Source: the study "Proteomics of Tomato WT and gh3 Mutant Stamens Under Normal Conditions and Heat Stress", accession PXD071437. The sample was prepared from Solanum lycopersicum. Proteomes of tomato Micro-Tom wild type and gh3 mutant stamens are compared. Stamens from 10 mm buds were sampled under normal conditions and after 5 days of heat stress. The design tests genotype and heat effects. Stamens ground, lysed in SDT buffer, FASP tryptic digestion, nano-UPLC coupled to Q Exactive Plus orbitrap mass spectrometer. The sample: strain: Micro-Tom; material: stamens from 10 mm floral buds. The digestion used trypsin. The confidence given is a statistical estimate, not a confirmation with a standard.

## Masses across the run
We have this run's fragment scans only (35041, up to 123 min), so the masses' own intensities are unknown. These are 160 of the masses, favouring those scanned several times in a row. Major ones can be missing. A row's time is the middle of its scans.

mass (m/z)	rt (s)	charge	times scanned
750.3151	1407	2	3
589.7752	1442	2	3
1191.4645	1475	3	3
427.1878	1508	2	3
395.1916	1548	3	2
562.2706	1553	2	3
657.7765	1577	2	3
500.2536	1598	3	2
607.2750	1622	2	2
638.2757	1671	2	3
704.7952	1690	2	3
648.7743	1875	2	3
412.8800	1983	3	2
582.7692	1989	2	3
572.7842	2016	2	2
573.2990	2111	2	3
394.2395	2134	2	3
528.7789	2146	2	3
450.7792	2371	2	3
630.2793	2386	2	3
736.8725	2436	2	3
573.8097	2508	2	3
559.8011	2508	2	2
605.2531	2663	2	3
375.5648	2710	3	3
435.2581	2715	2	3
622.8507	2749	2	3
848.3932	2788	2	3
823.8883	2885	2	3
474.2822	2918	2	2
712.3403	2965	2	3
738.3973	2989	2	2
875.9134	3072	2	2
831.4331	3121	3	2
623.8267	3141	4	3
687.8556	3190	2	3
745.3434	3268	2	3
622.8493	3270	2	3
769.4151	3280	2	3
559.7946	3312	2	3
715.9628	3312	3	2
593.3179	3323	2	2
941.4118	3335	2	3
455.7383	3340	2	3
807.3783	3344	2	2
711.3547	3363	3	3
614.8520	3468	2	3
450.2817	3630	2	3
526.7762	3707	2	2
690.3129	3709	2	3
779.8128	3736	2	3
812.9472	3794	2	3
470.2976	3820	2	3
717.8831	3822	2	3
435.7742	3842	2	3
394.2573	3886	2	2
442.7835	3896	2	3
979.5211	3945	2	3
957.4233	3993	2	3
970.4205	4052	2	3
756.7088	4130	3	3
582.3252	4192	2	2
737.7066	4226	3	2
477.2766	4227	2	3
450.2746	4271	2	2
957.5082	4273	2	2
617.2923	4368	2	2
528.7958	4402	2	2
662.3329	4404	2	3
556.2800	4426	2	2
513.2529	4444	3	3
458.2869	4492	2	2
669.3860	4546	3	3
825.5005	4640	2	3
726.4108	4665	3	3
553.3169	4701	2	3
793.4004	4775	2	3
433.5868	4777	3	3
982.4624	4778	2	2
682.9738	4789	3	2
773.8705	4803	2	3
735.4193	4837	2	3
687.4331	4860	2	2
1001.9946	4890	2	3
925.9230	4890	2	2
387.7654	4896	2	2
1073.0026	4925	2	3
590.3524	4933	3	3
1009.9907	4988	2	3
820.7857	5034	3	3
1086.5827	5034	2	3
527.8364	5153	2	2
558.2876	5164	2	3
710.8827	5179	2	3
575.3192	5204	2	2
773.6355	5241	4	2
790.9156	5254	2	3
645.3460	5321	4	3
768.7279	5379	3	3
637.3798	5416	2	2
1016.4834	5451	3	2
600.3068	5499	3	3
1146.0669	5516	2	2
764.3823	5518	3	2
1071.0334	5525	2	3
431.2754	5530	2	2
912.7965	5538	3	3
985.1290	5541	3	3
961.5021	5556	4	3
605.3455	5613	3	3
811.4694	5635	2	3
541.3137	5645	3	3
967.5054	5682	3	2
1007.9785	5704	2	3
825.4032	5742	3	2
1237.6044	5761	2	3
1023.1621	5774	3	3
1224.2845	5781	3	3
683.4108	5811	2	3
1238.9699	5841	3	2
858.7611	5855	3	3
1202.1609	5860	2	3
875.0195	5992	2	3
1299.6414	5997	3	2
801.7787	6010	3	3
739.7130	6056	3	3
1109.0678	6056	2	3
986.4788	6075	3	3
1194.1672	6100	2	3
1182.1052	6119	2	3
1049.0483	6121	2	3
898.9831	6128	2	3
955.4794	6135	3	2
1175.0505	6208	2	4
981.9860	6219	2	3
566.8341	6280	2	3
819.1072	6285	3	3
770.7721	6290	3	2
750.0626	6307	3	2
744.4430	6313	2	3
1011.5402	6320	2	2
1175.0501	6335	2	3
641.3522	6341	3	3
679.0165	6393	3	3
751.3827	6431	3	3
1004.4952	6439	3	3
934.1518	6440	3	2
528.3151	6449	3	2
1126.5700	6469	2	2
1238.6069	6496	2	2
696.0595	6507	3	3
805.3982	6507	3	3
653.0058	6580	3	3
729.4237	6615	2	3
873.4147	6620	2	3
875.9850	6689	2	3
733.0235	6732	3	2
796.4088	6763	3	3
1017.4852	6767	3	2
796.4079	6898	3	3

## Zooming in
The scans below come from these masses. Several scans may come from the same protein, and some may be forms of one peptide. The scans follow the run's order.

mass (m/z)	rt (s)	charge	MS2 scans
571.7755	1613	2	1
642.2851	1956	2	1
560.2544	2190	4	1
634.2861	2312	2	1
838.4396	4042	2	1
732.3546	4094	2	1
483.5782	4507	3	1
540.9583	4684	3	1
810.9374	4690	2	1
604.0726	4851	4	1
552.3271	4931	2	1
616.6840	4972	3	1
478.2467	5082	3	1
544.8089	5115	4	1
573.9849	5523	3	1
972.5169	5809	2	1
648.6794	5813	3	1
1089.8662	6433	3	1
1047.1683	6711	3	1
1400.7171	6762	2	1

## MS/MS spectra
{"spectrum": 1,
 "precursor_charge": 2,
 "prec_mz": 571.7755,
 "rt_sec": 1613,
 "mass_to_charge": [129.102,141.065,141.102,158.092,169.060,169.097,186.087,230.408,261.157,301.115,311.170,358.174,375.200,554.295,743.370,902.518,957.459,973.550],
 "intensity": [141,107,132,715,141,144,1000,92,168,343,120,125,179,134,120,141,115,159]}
ID: NADVGDPVNNK
How sure: 0.99
Protein: Glycosyltransferase N-terminal domain-containing protein (A0A3Q7HCG1)
Peaks accounted for:
y1-H2O: 129.10
a2: 158.09
b2-NH3: 169.06
b2: 186.09
y2: 261.16
b3: 301.12
int(PVN): 311.17
y3-NH3: 358.17
y3: 375.20
y5-NH3: 554.30
y7: 743.37
y9: 957.46

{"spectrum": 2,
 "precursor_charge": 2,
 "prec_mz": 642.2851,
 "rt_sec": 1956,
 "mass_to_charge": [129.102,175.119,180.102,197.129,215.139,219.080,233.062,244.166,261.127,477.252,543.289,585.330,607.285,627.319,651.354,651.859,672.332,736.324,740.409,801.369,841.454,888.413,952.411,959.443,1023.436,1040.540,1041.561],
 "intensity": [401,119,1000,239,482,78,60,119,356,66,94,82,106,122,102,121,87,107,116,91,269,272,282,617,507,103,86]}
ID: LM(ox)ASEEGDM(ox)IR
How sure: 0.99
Protein: Glycosyltransferase N-terminal domain-containing protein (A0A3Q7HCG1)
Peaks accounted for:
y1: 175.12
b2-CH4SO: 197.13
b2: 261.13
y5-CH4SO: 543.29
y5: 607.29
y6-CH4SO: 672.33
y6: 736.32
y7-CH4SO: 801.37
y8: 952.41
y9-CH4SO: 959.44
y9: 1023.44
Likely also present: EIAQTISHAANK, charge 2, m/z 641.84; its peaks: y6 627.32, y7 740.41, y8 841.45, y10 1040.54

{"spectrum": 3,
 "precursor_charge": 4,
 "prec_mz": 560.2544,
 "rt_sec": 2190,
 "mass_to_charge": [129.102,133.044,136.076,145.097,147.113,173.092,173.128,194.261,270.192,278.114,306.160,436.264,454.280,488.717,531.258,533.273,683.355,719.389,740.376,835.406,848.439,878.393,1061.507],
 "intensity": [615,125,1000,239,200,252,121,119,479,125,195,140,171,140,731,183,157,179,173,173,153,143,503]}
ID: RLPSNDGC(cam)YNPEDVEHHAK
How sure: 0.90
Protein: Glycosyltransferase N-terminal domain-containing protein (A0A3Q7HCG1)
Peaks accounted for:
y1-H2O: 129.10
imm(C(cam)): 133.04
imm(Y): 136.08
y1: 147.11
b2: 270.19
int(YN): 278.11
b4-H2O: 436.26
b4: 454.28
y9++: 531.26
b6: 683.36
b7: 740.38
y7: 835.41
y9: 1061.51

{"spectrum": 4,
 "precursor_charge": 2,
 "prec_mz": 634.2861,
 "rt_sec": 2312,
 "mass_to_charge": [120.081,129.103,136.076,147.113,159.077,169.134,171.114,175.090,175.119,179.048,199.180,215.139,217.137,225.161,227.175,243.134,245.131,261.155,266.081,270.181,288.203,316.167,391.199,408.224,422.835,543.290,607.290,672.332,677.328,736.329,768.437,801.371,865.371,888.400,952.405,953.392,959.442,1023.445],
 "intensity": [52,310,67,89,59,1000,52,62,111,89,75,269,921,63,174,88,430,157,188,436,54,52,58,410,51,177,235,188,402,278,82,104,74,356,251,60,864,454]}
Compared with scan 2, this peptide measures about 16.00 Da lighter. The peaks in common include scan 2's y1, y5, y6, y8 and y9. Moved by the same mass: scan 2's b2 to 245.13.
ID: LMASEEGDM(ox)IR
How sure: 0.99
Protein: Glycosyltransferase N-terminal domain-containing protein (A0A3Q7HCG1)
Peaks accounted for:
y1: 175.12
a2: 217.14
b2: 245.13
y2: 288.20
b3: 316.17
y5-CH4SO: 543.29
y5: 607.29
y6-CH4SO: 672.33
y6: 736.33
y7-CH4SO: 801.37
y7: 865.37
y8-CH4SO: 888.40
y8: 952.41
y9-CH4SO: 959.44
y9: 1023.45

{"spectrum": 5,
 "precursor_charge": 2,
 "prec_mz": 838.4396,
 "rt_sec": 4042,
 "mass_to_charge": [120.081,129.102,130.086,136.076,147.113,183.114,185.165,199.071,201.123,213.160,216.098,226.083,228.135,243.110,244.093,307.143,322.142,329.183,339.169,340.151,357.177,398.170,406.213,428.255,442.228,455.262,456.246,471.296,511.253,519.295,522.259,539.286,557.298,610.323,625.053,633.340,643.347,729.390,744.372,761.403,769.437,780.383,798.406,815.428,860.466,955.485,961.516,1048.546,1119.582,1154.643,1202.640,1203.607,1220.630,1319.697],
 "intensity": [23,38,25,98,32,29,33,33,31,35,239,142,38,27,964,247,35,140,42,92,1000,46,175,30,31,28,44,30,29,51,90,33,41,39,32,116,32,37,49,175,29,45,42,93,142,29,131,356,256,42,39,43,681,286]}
ID: NELVTASTVQNIVC(cam)K
How sure: 0.99
Protein: Glycosyltransferase N-terminal domain-containing protein (A0A3Q7HCG1)
Peaks accounted for:
y1-H2O: 129.10
y1-NH3: 130.09
y1: 147.11
int(VT-H2O): 183.11
int(LV-CO): 185.17
int(VT): 201.12
int(LV): 213.16
a2: 216.10
b2-H2O: 226.08
int(VQ): 228.14
int(QN): 243.11
b2: 244.09
y2: 307.14
a3: 329.18
b3-H2O: 339.17
b3-NH3: 340.15
b3: 357.18
y3: 406.21
int(VQNI): 455.26
b4: 456.25
y4: 519.30
b5-H2O: 539.29
b5: 557.30
b6-H2O: 610.32
y5: 633.34
y6-NH3: 744.37
y6: 761.40
b8-H2O: 798.41
y7: 860.47
y8: 961.52
y9: 1048.55
y10: 1119.58
y11-NH3: 1203.61
y11: 1220.63
y12: 1319.70

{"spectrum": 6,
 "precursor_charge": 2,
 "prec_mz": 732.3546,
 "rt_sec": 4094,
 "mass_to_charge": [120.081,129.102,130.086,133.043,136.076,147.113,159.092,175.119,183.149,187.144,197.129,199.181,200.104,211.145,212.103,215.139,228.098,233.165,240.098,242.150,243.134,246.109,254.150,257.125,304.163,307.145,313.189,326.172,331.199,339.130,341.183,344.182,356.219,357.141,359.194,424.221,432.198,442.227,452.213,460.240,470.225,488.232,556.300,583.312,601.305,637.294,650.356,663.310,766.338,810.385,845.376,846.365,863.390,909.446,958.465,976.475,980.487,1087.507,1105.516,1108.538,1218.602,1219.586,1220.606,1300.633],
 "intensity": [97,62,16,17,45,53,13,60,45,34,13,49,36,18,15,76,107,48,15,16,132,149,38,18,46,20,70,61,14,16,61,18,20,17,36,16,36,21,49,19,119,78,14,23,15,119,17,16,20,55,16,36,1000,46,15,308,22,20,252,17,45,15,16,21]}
ID: SGTLELPEGFEER
How sure: 0.99
Protein: Glycosyltransferase N-terminal domain-containing protein (A0A3Q7HCG1)
Peaks accounted for:
imm(F): 120.08
y1: 175.12
int(LP-CO): 183.15
int(TL-CO): 187.14
int(TL-H2O): 197.13
int(LP): 211.15
int(TL): 215.14
b3-H2O: 228.10
int(LE): 243.13
b3: 246.11
y2: 304.16
int(TLE-H2O): 326.17
a4: 331.20
b4-H2O: 341.18
int(TLE): 344.18
int(LEL): 356.22
b4: 359.19
y7++: 432.20
a5: 460.24
b5-H2O: 470.23
b5: 488.23
b6-H2O: 583.31
y5: 637.29
y6: 766.34
y7-H2O: 845.38
y7-NH3: 846.37
y7: 863.39
y8-H2O: 958.47
y8: 976.48
y9-H2O: 1087.51
y9: 1105.52
y10: 1218.60

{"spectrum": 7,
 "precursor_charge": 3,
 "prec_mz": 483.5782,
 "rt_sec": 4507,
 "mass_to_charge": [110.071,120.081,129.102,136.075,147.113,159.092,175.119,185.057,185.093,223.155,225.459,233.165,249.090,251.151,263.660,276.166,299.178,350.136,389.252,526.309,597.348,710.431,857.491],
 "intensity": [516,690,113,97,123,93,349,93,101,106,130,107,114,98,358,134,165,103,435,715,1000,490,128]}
ID: M(ox)ELDSFIAHITR
How sure: 0.99
Protein: Glycosyltransferase N-terminal domain-containing protein (A0A3Q7HCG1)
Peaks accounted for:
imm(H): 110.07
imm(F): 120.08
y1: 175.12
int(HI-CO): 223.16
a2: 249.09
int(HI): 251.15
y4++: 263.66
y2: 276.17
y5++: 299.18
int(DSF): 350.14
y3: 389.25
y4: 526.31
y5: 597.35
y6: 710.43
y7: 857.49

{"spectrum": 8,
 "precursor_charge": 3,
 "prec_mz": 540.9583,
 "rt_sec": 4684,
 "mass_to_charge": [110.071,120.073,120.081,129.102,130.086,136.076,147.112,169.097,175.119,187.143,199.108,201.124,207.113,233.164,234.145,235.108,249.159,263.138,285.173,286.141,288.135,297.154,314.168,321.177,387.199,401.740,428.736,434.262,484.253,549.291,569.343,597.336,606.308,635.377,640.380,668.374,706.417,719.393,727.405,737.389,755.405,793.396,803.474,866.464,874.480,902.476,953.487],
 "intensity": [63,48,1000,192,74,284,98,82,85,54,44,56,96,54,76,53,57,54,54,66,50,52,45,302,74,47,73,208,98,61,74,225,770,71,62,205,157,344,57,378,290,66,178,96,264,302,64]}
ID: TREPIASFLGDISSK
How sure: 0.99
Protein: Glycosyltransferase N-terminal domain-containing protein (A0A3Q7HCG1)
Peaks accounted for:
imm(F): 120.08
y1-H2O: 129.10
y1-NH3: 130.09
y1: 147.11
int(IS): 201.12
int(SF-CO): 207.11
y2: 234.15
int(SF): 235.11
int(LGD): 286.14
y3: 321.18
b3: 387.20
y4: 434.26
b4: 484.25
y5: 549.29
a5: 569.34
b5: 597.34
y6: 606.31
a6: 640.38
b6: 668.37
y7: 719.39
b7-H2O: 737.39
b7: 755.41
y8: 866.46
a8: 874.48
b8: 902.48
y9: 953.49

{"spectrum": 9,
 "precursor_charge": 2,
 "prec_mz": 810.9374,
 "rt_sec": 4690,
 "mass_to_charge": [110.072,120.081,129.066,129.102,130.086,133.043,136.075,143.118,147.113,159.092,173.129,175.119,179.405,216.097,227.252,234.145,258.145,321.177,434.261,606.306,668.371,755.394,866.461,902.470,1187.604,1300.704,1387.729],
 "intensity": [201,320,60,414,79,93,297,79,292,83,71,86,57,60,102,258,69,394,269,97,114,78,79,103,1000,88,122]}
Same neutral mass as scan 8, at another charge and at about the same time. Shared peaks include scan 8's b6, b8, y1, y2, y3, y4, y6 and y8.
ID: TREPIASFLGDISSK
How sure: 0.90
Protein: Glycosyltransferase N-terminal domain-containing protein (A0A3Q7HCG1)
Peaks accounted for:
imm(F): 120.08
y1-H2O: 129.10
y1-NH3: 130.09
y1: 147.11
y2: 234.15
y3: 321.18
y4: 434.26
y6: 606.31
b6: 668.37
y8: 866.46
b8: 902.47
b11: 1187.60
b13: 1387.73

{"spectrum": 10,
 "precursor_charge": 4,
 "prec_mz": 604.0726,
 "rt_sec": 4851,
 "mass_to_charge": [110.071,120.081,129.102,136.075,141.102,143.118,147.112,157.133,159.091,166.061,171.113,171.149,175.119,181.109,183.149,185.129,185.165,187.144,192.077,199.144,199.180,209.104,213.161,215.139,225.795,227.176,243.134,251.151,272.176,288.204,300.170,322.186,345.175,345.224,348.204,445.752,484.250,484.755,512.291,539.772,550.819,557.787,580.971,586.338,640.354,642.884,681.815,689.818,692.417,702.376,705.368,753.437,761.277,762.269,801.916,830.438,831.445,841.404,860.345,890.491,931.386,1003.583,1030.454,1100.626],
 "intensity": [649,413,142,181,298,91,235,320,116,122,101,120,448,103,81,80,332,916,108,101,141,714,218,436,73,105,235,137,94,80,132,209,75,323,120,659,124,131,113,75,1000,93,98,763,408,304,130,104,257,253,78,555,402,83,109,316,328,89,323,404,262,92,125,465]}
ID: (ac)-MDNKDDVAVVIAPLHLQSHLR
How sure: 0.99
Protein: Glycosyltransferase N-terminal domain-containing protein (A0A3Q7HCG1)
Peaks accounted for:
imm(H): 110.07
int(VA-CO): 143.12
int(IA-CO): 157.13
int(VA): 171.11
int(VV-CO): 171.15
y1: 175.12
int(IA): 185.13
int(VI-CO): 185.17
int(VV): 199.14
int(VI): 213.16
int(LH): 251.15
y2: 288.20
int(PLH): 348.20
y7++: 445.75
y4: 512.29
y9++: 550.82
y10++: 586.34
y5: 640.35
y11++: 642.88
y12++: 692.42
y6: 753.44
b6: 761.28
b7: 860.35
y7: 890.49
b8: 931.39
y8: 1003.58
b9: 1030.45
y9: 1100.63

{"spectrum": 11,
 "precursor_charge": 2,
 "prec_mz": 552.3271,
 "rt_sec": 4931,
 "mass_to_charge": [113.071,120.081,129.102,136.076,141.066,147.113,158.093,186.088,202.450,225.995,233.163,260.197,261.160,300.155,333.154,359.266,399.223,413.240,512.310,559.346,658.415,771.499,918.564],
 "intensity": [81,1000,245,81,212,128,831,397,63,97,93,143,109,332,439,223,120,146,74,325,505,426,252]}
ID: NAFLVAEVLK
How sure: 0.99
Protein: Glycosyltransferase N-terminal domain-containing protein (A0A3Q7HCG1)
Peaks accounted for:
imm(F): 120.08
y1-H2O: 129.10
y1: 147.11
a2: 158.09
b2: 186.09
int(FL-CO): 233.16
y2: 260.20
int(FL): 261.16
int(VAE): 300.16
b3: 333.15
y3: 359.27
int(VAEV): 399.22
int(LVAE): 413.24
y5: 559.35
y6: 658.42
y7: 771.50
y8: 918.56

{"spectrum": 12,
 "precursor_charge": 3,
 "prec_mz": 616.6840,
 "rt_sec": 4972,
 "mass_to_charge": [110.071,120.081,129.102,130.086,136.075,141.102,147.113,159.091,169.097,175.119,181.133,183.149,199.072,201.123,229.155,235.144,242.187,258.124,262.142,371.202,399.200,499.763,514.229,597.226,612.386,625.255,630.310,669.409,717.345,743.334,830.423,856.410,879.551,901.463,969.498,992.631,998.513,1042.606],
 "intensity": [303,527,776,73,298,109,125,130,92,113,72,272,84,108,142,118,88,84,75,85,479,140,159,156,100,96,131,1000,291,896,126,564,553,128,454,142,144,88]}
ID: KLWALGPILLTQDHDK
How sure: 0.99
Protein: Glycosyltransferase N-terminal domain-containing protein (A0A3Q7HCG1)
Peaks accounted for:
imm(H): 110.07
y1-H2O: 129.10
y1-NH3: 130.09
y1: 147.11
imm(W): 159.09
b2: 242.19
int(WA): 258.12
y2: 262.14
y3: 399.20
y4: 514.23
b5: 612.39
y5-NH3: 625.26
b6: 669.41
y6: 743.33
y7: 856.41
b8: 879.55
y8: 969.50
b9: 992.63

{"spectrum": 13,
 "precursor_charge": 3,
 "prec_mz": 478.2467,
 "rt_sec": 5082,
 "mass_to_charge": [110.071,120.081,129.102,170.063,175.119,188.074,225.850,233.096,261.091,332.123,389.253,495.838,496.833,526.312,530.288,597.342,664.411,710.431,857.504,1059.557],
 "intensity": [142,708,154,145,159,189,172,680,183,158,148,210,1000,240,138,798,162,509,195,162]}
Relative to scan 7, the neutral mass is about 15.99 Da lighter. Shared peaks include scan 7's y1, y3, y4, y5, y6 and y7.
ID: MELDSFIAHITR
How sure: 0.99
Protein: Glycosyltransferase N-terminal domain-containing protein (A0A3Q7HCG1)
Peaks accounted for:
imm(H): 110.07
imm(F): 120.08
y1: 175.12
a2: 233.10
b2: 261.09
y3: 389.25
y4: 526.31
y9++: 530.29
y5: 597.34
y6: 710.43
y7: 857.50
y9: 1059.56

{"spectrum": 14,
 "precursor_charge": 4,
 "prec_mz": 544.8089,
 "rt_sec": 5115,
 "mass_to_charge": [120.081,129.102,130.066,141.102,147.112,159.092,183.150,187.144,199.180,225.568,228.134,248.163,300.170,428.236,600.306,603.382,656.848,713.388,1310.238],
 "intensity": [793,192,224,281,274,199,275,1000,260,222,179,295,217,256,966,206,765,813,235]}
ID: LWALGPILLTQDHDKVQTK
How sure: 0.90
Protein: Glycosyltransferase N-terminal domain-containing protein (A0A3Q7HCG1)
Peaks accounted for:
y1-H2O: 129.10
y1: 147.11
imm(W): 159.09
int(VQ): 228.13
y2: 248.16
b2: 300.17
y7++: 428.24
y10++: 600.31
y5: 603.38
y11++: 656.85
y12++: 713.39

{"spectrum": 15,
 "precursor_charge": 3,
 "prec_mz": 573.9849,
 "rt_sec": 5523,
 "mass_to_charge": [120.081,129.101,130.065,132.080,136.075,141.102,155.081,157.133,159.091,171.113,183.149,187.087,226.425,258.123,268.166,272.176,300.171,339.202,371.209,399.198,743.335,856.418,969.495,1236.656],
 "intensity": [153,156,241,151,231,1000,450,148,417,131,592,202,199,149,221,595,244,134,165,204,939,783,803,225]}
Compared with scan 12, this peptide measures about 128.10 Da lighter. Shared peaks include that scan's y3, y6, y7 and y8.
ID: LWALGPILLTQDHDK
How sure: 0.99
Protein: Glycosyltransferase N-terminal domain-containing protein (A0A3Q7HCG1)
Peaks accounted for:
y1-H2O: 129.10
int(GP): 155.08
imm(W): 159.09
int(LG): 171.11
int(WA): 258.12
int(LGP): 268.17
a2: 272.18
b2: 300.17
int(ALGP): 339.20
b3: 371.21
y3: 399.20
y6: 743.34
y7: 856.42
y8: 969.50
y11: 1236.66

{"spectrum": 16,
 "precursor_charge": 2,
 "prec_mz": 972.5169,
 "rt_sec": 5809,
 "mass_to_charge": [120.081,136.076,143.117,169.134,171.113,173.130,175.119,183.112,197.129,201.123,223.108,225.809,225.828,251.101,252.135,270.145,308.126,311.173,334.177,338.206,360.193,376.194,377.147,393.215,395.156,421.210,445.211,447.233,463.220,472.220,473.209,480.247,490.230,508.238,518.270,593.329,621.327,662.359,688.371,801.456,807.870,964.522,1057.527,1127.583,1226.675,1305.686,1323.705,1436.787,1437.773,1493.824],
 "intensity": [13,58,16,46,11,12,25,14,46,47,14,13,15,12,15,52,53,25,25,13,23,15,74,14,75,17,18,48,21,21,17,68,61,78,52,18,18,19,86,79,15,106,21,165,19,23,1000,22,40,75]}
ID: ISSYGLPVYYLGLAASNR
How sure: 0.99
Protein: Glycosyltransferase N-terminal domain-containing protein (A0A3Q7HCG1)
Peaks accounted for:
imm(Y): 136.08
int(GL-CO): 143.12
int(PV-CO): 169.13
int(GL): 171.11
a2: 173.13
y1: 175.12
b2-H2O: 183.11
int(PV): 197.13
b2: 201.12
int(SY-CO): 223.11
int(SY): 251.10
b3-H2O: 270.15
int(SYG): 308.13
int(YGL): 334.18
int(PVY): 360.19
y3: 376.19
int(SSYG): 395.16
int(SYGL): 421.21
y4: 447.23
a5: 480.25
b5-H2O: 490.23
b5: 508.24
y5: 518.27
a6: 593.33
b6: 621.33
y12++: 662.36
y7: 688.37
y8: 801.46
y9: 964.52
y10: 1127.58
y11: 1226.68
y12-H2O: 1305.69
y12: 1323.71
y13: 1436.79
y14: 1493.82

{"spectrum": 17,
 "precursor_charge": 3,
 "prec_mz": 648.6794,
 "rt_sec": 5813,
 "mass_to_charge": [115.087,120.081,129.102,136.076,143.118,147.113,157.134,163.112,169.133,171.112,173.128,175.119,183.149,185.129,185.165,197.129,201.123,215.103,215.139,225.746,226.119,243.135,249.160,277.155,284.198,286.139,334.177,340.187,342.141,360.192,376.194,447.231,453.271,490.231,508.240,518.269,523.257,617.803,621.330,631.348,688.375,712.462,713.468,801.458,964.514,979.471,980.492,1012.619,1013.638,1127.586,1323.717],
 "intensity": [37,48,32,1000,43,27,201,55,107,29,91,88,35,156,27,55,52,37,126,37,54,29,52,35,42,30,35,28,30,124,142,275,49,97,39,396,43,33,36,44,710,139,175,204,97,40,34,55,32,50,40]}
The same neutral mass as scan 16, in a different charge state and at about the same time. Shared peaks include that scan's y3, y4, y5, y7, y8, y9, y10 and y12.
ID: ISSYGLPVYYLGLAASNR
How sure: 0.99
Protein: Glycosyltransferase N-terminal domain-containing protein (A0A3Q7HCG1)
Peaks accounted for:
imm(Y): 136.08
int(GL-CO): 143.12
int(LA-CO): 157.13
int(PV-CO): 169.13
int(GL): 171.11
a2: 173.13
y1: 175.12
int(LA): 185.13
int(PV): 197.13
b2: 201.12
int(YL-CO): 249.16
int(YL): 277.16
int(LGL): 284.20
int(YGL): 334.18
int(PVY): 360.19
y3: 376.19
y4: 447.23
b5-H2O: 490.23
b5: 508.24
y5: 518.27
int(PVYY): 523.26
b6: 621.33
y6: 631.35
y7: 688.38
y8: 801.46
y9: 964.51
y10: 1127.59
y12: 1323.72

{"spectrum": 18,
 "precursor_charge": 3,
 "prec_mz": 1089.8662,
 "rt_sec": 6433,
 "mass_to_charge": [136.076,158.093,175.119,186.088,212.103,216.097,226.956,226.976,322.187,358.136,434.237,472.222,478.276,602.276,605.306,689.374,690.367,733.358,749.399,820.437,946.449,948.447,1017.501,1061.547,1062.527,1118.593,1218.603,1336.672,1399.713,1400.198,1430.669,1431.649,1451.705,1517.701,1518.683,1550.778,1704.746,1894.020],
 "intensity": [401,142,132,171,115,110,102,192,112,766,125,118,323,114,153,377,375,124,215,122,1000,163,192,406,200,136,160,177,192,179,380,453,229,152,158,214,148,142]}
ID: NAGDIFNTSQVIDGTAIVDSMANLATMQNKK
How sure: 0.90
Protein: Glycosyltransferase N-terminal domain-containing protein (A0A3Q7HCG1)
Peaks accounted for:
a2: 158.09
b2: 186.09
b4: 358.14
y6: 749.40
y7: 820.44
y10: 1118.59
y12: 1336.67
y13: 1451.71
y14: 1550.78

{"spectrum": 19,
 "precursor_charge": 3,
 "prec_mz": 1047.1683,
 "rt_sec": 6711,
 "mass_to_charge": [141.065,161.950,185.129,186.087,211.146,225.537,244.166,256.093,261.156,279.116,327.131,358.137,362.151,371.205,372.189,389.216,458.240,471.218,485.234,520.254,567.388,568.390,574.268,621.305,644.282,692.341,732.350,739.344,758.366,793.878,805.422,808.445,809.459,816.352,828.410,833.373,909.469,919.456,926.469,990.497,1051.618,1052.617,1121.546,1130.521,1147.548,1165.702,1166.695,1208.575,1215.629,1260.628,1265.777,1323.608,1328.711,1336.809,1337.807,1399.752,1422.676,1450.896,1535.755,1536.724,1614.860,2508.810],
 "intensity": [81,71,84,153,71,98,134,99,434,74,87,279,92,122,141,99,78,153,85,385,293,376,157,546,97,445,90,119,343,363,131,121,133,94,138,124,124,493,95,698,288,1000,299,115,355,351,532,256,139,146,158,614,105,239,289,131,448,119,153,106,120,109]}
Against scan 18, this peptide measures about 128.09 Da lighter. The peaks in common include that scan's b2 and b4. Shifted by that mass: that scan's y6 to 621.31 (y5 here), y7 to 692.34 (y6 here), y10 to 990.50 (y9 here), y12 to 1208.58 (y11 here), y13 to 1323.61 (y12 here).
ID: NAGDIFNTSQVIDGTAIVDSMANLATMQNK
How sure: 0.99
Protein: Glycosyltransferase N-terminal domain-containing protein (A0A3Q7HCG1)
Peaks accounted for:
int(AI): 185.13
b2: 186.09
y2: 261.16
b4: 358.14
y3-H2O: 371.21
y3-NH3: 372.19
y3: 389.22
b5: 471.22
y4: 520.25
y5: 621.31
y6: 692.34
y7: 805.42
b8-NH3: 816.35
b8: 833.37
y8: 919.46
y9: 990.50
y10: 1121.55
b11-NH3: 1130.52
b11: 1147.55
y11: 1208.58
b12: 1260.63
y12: 1323.61
y13: 1422.68
y14: 1535.76

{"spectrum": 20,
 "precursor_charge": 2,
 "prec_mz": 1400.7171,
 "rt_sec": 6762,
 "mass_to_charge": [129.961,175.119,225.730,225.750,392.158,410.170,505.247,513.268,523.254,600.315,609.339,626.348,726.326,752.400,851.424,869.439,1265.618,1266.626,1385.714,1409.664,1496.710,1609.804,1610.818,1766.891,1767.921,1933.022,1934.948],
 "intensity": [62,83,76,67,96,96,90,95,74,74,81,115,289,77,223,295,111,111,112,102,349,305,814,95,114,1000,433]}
ID: no reliable match

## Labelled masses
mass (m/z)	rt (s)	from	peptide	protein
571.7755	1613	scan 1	NADVGDPVNNK	Glycosyltransferase N-terminal domain-containing protein (A0A3Q7HCG1)
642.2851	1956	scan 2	LM(ox)ASEEGDM(ox)IR	Glycosyltransferase N-terminal domain-containing protein (A0A3Q7HCG1)
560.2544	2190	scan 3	RLPSNDGC(cam)YNPEDVEHHAK	Glycosyltransferase N-terminal domain-containing protein (A0A3Q7HCG1)
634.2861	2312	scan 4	LMASEEGDM(ox)IR	Glycosyltransferase N-terminal domain-containing protein (A0A3Q7HCG1)
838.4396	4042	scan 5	NELVTASTVQNIVC(cam)K	Glycosyltransferase N-terminal domain-containing protein (A0A3Q7HCG1)
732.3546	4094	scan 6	SGTLELPEGFEER	Glycosyltransferase N-terminal domain-containing protein (A0A3Q7HCG1)
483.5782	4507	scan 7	M(ox)ELDSFIAHITR	Glycosyltransferase N-terminal domain-containing protein (A0A3Q7HCG1)
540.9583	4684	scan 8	TREPIASFLGDISSK	Glycosyltransferase N-terminal domain-containing protein (A0A3Q7HCG1)
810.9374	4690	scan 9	TREPIASFLGDISSK	Glycosyltransferase N-terminal domain-containing protein (A0A3Q7HCG1)
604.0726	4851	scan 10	(ac)-MDNKDDVAVVIAPLHLQSHLR	Glycosyltransferase N-terminal domain-containing protein (A0A3Q7HCG1)
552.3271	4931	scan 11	NAFLVAEVLK	Glycosyltransferase N-terminal domain-containing protein (A0A3Q7HCG1)
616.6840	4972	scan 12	KLWALGPILLTQDHDK	Glycosyltransferase N-terminal domain-containing protein (A0A3Q7HCG1)
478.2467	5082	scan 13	MELDSFIAHITR	Glycosyltransferase N-terminal domain-containing protein (A0A3Q7HCG1)
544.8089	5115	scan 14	LWALGPILLTQDHDKVQTK	Glycosyltransferase N-terminal domain-containing protein (A0A3Q7HCG1)
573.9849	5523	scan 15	LWALGPILLTQDHDK	Glycosyltransferase N-terminal domain-containing protein (A0A3Q7HCG1)
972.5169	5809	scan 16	ISSYGLPVYYLGLAASNR	Glycosyltransferase N-terminal domain-containing protein (A0A3Q7HCG1)
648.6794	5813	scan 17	ISSYGLPVYYLGLAASNR	Glycosyltransferase N-terminal domain-containing protein (A0A3Q7HCG1)
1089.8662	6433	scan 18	NAGDIFNTSQVIDGTAIVDSMANLATMQNKK	Glycosyltransferase N-terminal domain-containing protein (A0A3Q7HCG1)
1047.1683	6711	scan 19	NAGDIFNTSQVIDGTAIVDSMANLATMQNK	Glycosyltransferase N-terminal domain-containing protein (A0A3Q7HCG1)
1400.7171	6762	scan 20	unassigned	-

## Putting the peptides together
- Scans 1, 2, 3, 4, 5, 6, 7, 8, 9, 10, 11, 12, 13, 14, 15, 16, 17, 18 and 19: 15 peptides of Glycosyltransferase N-terminal domain-containing protein (A0A3Q7HCG1). These scans cover residues 1-21, 30-47, 91-105, 165-183, 192-241, 292-302, 308-320, 377-386, 398-423 and 445-456 of its 456 residues.